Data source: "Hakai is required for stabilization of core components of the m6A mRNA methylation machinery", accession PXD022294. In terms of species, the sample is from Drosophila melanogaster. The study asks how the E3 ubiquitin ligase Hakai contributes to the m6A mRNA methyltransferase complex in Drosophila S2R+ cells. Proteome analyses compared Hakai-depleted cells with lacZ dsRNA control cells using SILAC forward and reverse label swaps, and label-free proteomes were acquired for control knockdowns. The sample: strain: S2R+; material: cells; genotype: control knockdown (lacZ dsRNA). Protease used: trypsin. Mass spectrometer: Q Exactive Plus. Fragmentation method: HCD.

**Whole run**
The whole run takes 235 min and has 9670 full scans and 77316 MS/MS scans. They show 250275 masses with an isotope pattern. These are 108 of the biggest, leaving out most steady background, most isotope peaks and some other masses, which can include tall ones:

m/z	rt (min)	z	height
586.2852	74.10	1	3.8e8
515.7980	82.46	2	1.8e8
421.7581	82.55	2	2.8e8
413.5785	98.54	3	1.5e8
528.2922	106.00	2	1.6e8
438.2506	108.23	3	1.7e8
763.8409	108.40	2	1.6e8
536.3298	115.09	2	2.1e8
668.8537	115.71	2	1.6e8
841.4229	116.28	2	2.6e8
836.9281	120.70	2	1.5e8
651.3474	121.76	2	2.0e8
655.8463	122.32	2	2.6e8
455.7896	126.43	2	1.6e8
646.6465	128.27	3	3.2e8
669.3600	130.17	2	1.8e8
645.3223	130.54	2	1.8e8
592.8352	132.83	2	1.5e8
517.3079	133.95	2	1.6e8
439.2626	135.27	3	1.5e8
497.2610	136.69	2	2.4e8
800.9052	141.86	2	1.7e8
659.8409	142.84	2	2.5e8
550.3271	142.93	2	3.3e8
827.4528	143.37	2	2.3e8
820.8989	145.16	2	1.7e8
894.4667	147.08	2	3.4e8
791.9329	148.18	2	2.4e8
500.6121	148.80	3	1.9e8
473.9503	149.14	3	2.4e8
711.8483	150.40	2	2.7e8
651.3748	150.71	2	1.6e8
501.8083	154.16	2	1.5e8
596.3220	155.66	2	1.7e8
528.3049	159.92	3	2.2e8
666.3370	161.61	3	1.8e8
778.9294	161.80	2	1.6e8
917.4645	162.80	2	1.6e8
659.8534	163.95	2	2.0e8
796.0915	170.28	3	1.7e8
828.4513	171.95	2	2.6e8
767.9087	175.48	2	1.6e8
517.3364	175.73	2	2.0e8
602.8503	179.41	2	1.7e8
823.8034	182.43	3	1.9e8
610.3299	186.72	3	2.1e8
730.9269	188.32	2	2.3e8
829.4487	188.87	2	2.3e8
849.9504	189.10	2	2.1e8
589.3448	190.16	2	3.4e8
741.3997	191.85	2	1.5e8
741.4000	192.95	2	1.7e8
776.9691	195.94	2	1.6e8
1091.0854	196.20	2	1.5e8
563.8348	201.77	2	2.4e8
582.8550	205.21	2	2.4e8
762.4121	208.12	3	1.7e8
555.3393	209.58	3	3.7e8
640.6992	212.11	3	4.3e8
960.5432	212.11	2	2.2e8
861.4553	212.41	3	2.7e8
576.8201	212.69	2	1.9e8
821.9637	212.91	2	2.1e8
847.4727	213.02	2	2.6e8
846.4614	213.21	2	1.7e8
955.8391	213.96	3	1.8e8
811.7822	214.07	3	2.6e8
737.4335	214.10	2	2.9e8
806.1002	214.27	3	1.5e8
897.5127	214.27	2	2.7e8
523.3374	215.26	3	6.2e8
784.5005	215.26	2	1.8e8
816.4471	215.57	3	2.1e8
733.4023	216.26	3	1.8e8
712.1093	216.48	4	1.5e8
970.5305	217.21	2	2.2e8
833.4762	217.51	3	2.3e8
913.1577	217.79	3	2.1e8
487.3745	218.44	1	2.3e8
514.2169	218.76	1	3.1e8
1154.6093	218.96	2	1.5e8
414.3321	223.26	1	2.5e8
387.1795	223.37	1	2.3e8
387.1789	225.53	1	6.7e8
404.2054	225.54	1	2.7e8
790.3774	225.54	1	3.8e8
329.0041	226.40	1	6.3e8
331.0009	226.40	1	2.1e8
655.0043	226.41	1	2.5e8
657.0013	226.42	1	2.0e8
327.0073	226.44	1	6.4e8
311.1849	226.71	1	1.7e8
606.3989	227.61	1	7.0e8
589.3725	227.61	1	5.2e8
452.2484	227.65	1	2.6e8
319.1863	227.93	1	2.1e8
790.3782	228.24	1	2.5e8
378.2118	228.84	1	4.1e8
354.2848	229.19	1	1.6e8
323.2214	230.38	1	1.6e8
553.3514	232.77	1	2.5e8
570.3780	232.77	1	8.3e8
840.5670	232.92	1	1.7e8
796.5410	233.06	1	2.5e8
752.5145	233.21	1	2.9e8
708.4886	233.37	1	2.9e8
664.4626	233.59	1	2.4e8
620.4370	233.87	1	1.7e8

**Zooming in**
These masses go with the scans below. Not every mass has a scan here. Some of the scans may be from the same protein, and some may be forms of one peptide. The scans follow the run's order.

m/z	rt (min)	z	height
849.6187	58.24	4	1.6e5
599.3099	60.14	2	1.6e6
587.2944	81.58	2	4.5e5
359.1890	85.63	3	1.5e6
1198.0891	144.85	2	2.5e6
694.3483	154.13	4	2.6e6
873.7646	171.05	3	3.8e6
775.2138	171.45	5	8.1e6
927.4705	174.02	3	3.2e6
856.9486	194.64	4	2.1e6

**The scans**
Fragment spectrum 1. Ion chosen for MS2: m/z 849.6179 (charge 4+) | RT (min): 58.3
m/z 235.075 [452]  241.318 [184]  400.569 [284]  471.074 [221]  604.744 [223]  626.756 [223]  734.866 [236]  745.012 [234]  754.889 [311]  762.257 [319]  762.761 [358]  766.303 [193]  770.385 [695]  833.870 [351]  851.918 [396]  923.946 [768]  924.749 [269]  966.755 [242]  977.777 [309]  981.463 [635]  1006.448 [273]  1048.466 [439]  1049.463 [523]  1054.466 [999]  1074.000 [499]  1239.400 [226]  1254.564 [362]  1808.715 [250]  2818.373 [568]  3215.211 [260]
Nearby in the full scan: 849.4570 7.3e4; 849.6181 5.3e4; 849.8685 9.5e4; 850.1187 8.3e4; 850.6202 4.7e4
Peak assignments: 734.866 is y13++, 770.385 is y14++, 851.918 is y15++, 923.946 is y17++, 981.463 is y18++, 1074.000 is y20++, 924.749 is y27+++, 1006.448 is y30+++, 1054.466 is y32+++, 235.075 is b2
Likeliest peptide: SM(ox)GSSGTGHAGDSTGQDGSYADVDARGQAQQPQR
Confidence in the match: 90%
Alternative assignments: none

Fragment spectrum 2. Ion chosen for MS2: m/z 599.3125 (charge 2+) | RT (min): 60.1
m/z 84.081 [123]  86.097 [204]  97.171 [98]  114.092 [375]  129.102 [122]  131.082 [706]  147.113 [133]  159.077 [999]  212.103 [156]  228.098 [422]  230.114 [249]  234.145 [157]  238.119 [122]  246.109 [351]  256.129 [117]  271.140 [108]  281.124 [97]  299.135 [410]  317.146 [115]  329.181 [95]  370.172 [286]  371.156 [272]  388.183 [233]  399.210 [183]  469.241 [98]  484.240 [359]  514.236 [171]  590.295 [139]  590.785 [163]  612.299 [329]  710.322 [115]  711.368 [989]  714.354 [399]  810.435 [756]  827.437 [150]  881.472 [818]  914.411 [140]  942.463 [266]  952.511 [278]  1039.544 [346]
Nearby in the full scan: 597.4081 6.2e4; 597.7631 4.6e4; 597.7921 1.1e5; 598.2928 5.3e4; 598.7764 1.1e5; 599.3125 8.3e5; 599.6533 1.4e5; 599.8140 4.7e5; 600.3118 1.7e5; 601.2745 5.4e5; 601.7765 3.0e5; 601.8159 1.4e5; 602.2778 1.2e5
Peak assignments: 147.113 is y1, 234.145 is y2, 484.240 is y4, 612.299 is y5, 711.368 is y6, 810.435 is y7, 881.472 is y8, 952.511 is y9, 1039.544 is y10, 159.077 is b2, 246.109 is b3, 317.146 is b4, 388.183 is b5, 129.102 is y1-H2O, 228.098 is b3-H2O, 299.135 is b4-H2O, 370.172 is b5-H2O, 469.241 is b6-H2O, 131.082 is a2, 212.103 is internal ASA-H2O, 230.114 is internal ASA, 329.181 is internal SAAV, 84.081 is immonium K-NH3
Likeliest peptide: SASAAVVQSYSK
Confidence in the match: 90%
Alternative assignments: none

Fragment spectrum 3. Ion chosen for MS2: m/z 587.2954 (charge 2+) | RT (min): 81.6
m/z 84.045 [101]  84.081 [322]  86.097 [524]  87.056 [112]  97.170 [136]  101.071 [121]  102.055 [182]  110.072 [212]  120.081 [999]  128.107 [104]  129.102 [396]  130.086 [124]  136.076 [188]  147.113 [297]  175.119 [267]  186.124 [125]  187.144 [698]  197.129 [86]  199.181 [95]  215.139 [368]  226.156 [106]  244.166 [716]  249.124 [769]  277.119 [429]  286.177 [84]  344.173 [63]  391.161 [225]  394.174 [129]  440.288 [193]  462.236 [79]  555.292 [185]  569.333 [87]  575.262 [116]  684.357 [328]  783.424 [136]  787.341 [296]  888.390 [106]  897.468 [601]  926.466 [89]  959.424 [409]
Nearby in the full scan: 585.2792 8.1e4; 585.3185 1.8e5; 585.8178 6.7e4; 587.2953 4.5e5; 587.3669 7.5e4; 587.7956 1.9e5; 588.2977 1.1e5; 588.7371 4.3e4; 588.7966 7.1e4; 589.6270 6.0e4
Peak assignments: 147.113 is y1, 244.166 is y2, 440.288 is y4, 569.333 is y5, 684.357 is y6, 783.424 is y7, 897.468 is y8, 277.119 is b2, 391.161 is b3, 129.102 is y1-H2O, 130.086 is y1-NH3, 226.156 is y2-H2O, 249.124 is a2, 197.129 is internal PV, 84.045 is immonium E-H2O, 84.081 is immonium K-NH3, 87.056 is immonium N, 102.055 is immonium E, 120.081 is immonium F
Likeliest peptide: FENVDEPVPK
Confidence in the match: 99%
Alternative assignments: none
Apparently also in the isolation window: TIATPDAC(nem)TR/2 at m/z 587.28, with 175.119 is y1, 215.139 is b2, 286.177 is b3, 575.262 is y4, 787.341 is y6, 888.390 is y7, 959.424 is y8

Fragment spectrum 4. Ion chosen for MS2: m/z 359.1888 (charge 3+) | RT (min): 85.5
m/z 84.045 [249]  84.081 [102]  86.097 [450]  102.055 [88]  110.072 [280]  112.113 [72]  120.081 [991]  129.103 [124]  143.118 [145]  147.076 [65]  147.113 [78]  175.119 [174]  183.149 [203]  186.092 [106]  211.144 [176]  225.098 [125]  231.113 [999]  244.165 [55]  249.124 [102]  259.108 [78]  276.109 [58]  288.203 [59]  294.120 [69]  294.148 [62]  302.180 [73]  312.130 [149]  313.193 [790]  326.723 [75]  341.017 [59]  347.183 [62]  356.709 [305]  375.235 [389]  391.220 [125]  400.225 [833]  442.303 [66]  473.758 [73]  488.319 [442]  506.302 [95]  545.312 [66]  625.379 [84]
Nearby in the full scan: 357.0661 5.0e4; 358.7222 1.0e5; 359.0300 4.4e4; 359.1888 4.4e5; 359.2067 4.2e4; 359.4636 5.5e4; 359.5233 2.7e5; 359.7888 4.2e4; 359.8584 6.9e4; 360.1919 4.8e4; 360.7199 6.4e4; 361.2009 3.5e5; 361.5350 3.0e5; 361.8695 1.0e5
Peak assignments: 175.119 is y1, 288.203 is y2, 375.235 is y3, 488.319 is y4, 625.379 is y5, 313.193 is y5++, 356.709 is y6++, 400.225 is y7++, 473.758 is y8++, 391.220 is y7-H2O++, 259.108 is b2-H2O, 102.055 is a1, 249.124 is a2, 225.098 is internal SH, 294.120 is internal SSH-H2O, 312.130 is internal SSH, 84.045 is immonium E-H2O, 86.097 is immonium L/I, 110.072 is immonium H, 120.081 is immonium F
Likeliest peptide: EFSSHLSLR
Confidence in the match: 99%
Alternative assignments: none

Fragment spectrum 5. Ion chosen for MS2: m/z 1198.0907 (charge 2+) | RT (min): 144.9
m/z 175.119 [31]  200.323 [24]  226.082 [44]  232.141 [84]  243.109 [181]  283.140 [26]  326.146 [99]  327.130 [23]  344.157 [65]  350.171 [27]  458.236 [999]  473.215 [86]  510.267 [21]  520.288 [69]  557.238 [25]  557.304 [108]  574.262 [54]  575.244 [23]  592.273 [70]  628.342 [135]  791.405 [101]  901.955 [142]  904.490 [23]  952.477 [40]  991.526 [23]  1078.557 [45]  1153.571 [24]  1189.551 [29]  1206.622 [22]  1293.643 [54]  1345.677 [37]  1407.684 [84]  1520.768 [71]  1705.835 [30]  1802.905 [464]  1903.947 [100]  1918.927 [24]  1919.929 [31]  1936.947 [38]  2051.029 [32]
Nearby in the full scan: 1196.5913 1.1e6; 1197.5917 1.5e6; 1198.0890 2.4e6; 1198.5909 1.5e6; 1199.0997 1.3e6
Peak assignments: 175.119 is y1, 232.141 is y2, 458.236 is y4, 557.304 is y5, 628.342 is y6, 791.405 is y7, 904.490 is y8, 991.526 is y9, 1078.557 is y10, 1206.622 is y11, 1293.643 is y12, 1407.684 is y13, 1520.768 is y14, 1802.905 is y17, 901.955 is y17++, 1903.947 is y18, 952.477 is y18++, 2051.029 is y19, 243.109 is b2, 344.157 is b3, 592.273 is b5, 1936.947 is b18, 226.082 is b2-NH3, 326.146 is b3-H2O, 327.130 is b3-NH3, 473.215 is b4-H2O, 574.262 is b5-H2O, 575.244 is b5-NH3, 1918.927 is b18-H2O, 1919.929 is b18-NH3, 283.140 is internal PGQ, 350.171 is internal TFT, 510.267 is internal PGQLN
Likeliest peptide: NQTFTPGQLNSQSSLYAVPEGR isolated at M+1
Confidence in the match: 99%
Alternative assignments: none

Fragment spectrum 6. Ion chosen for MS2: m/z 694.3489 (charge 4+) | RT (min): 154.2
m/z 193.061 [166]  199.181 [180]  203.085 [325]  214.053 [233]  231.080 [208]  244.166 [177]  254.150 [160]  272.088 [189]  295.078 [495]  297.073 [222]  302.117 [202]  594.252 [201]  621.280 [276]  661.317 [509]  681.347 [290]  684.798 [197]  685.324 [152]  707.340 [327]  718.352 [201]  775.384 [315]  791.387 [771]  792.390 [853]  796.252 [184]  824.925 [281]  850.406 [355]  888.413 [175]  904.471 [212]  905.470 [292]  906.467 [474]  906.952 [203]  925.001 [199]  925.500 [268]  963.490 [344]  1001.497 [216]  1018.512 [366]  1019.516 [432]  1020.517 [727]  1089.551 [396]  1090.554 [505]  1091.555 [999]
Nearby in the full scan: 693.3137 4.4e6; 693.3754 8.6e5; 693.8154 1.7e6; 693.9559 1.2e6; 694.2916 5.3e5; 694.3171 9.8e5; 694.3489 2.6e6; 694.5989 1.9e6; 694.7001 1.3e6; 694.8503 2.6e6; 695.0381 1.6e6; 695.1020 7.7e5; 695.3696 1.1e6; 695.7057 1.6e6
Peak assignments: 244.166 is y2, 681.347 is y12++, 775.384 is y14++, 824.925 is y15++, 850.406 is b8, 963.490 is b9, 685.324 is b7-H2O
Likeliest peptide: RSPSTSSFLYVSTPYHGSTLSFQPK
Confidence in the match: 90%
Alternative assignments: none

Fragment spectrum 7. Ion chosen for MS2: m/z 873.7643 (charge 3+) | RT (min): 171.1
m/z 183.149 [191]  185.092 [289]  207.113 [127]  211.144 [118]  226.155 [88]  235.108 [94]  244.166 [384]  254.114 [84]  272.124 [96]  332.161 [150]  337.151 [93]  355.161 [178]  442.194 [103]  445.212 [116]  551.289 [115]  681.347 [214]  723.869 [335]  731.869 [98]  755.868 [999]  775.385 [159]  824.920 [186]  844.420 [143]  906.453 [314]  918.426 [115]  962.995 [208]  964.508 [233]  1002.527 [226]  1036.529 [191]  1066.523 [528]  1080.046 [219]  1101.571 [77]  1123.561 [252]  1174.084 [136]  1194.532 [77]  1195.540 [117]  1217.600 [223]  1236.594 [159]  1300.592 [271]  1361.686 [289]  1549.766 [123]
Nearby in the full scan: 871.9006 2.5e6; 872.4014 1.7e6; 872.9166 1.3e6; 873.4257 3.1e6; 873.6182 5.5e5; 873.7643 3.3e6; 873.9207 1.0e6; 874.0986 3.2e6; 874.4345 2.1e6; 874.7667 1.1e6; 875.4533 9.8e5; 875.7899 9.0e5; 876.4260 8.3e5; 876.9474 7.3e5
Peak assignments: 244.166 is y2, 964.508 is y9, 1101.571 is y10, 551.289 is y10++, 1361.686 is y12, 681.347 is y12++, 731.869 is y13++, 1549.766 is y14, 775.385 is y14++, 824.920 is y15++, 906.453 is y16++, 962.995 is y17++, 1036.529 is y18++, 1080.046 is y19++, 1123.561 is y20++, 1174.084 is y21++, 1217.600 is y22++, 844.420 is y23+++, 185.092 is b2, 272.124 is b3, 1236.594 is b23++, 226.155 is y2-H2O, 254.114 is b3-H2O, 355.161 is b4-H2O, 442.194 is b5-H2O, 207.113 is internal SF-CO, 235.108 is internal SF
Likeliest peptide: SPSTSSFLYVSTPYHGSTLSFQPK isolated at M+1
Confidence in the match: 99%
Alternative assignments: none

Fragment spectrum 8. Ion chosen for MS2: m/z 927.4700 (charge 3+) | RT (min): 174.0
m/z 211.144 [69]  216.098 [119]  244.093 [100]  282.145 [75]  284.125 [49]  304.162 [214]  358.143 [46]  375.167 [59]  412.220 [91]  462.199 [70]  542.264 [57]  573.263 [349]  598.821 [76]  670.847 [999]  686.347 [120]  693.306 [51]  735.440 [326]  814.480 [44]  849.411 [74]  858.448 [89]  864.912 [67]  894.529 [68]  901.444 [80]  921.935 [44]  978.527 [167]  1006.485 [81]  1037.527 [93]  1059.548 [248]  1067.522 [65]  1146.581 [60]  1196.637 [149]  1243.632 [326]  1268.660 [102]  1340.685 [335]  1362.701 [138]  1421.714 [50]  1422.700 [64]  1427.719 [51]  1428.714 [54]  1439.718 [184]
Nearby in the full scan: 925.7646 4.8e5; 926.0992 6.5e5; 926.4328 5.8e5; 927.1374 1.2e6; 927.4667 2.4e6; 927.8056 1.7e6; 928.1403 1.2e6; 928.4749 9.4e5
Peak assignments: 304.162 is y2, 573.263 is y5, 686.347 is y6, 849.411 is y7, 1059.548 is y9, 1146.581 is y10, 1243.632 is y11, 1340.685 is y12, 670.847 is y12++, 1427.719 is y13, 901.444 is y16++, 1268.660 is y23++, 244.093 is b2, 978.527 is b9, 1439.718 is b13, 1421.714 is b13-H2O, 1422.700 is b13-NH3, 216.098 is a2, 211.144 is internal PL, 282.145 is internal SPP, 284.125 is internal PAD, 375.167 is internal PYN, 412.220 is internal PADK, 462.199 is internal PYNS, 1428.714 is y13 iso1
Likeliest peptide: NEPADKPLLPYNSPPSPLYLPGDER isolated at M+1
Confidence in the match: 90%
Alternative assignments: none

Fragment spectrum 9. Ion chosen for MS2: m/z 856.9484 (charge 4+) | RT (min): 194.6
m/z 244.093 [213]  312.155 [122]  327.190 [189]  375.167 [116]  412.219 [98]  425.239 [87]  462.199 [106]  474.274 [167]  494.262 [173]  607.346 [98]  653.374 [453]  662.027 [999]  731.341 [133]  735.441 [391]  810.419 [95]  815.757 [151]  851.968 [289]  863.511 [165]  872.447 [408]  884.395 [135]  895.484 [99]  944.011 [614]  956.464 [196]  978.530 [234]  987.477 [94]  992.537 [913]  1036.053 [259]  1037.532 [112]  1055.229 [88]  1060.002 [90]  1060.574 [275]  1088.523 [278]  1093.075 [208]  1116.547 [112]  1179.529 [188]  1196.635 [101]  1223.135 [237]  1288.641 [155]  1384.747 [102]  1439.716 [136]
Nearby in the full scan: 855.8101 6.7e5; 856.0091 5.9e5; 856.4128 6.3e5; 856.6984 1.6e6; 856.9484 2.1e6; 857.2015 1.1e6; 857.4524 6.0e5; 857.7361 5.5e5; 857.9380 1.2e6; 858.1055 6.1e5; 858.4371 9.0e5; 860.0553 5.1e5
Peak assignments: 474.274 is y7++, 851.968 is y14++, 895.484 is y15++, 944.011 is y16++, 992.537 is y17++, 662.027 is y17+++, 1036.053 is y18++, 1093.075 is y19++, 1223.135 is y21++, 815.757 is y21+++, 1384.747 is y24++, 1060.574 is y28+++, 244.093 is b2, 978.530 is b9, 1439.716 is b13, 375.167 is internal PYN, 412.219 is internal PADK, 462.199 is internal PYNS
Likeliest peptide: NEPADKPLLPYNSPPSPLYLPGDERLQFVR isolated at M+2
Confidence in the match: 90%
Alternative assignments: none

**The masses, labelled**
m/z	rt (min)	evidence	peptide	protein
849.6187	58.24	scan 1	SM(ox)GSSGTGHAGDSTGQDGSYADVDARGQAQQPQR	hrm
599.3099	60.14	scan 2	SASAAVVQSYSK	hrm
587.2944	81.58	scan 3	FENVDEPVPK	hrm
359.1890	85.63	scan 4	EFSSHLSLR	hrm
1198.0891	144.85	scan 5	NQTFTPGQLNSQSSLYAVPEGR isolated at M+1	hrm
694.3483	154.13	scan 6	RSPSTSSFLYVSTPYHGSTLSFQPK	hrm
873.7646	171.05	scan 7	SPSTSSFLYVSTPYHGSTLSFQPK isolated at M+1	hrm
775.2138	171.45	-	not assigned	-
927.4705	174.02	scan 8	NEPADKPLLPYNSPPSPLYLPGDER isolated at M+1	hrm
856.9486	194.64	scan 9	NEPADKPLLPYNSPPSPLYLPGDERLQFVR isolated at M+2	hrm

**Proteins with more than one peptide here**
- Scans 1, 2, 3, 4, 5, 6, 7, 8 and 9: 9 peptides of Hermes, isoform A (hrm, Q7JWI7). These scans cover residues 263-314, 336-357 and 376-443 of its 658 residues.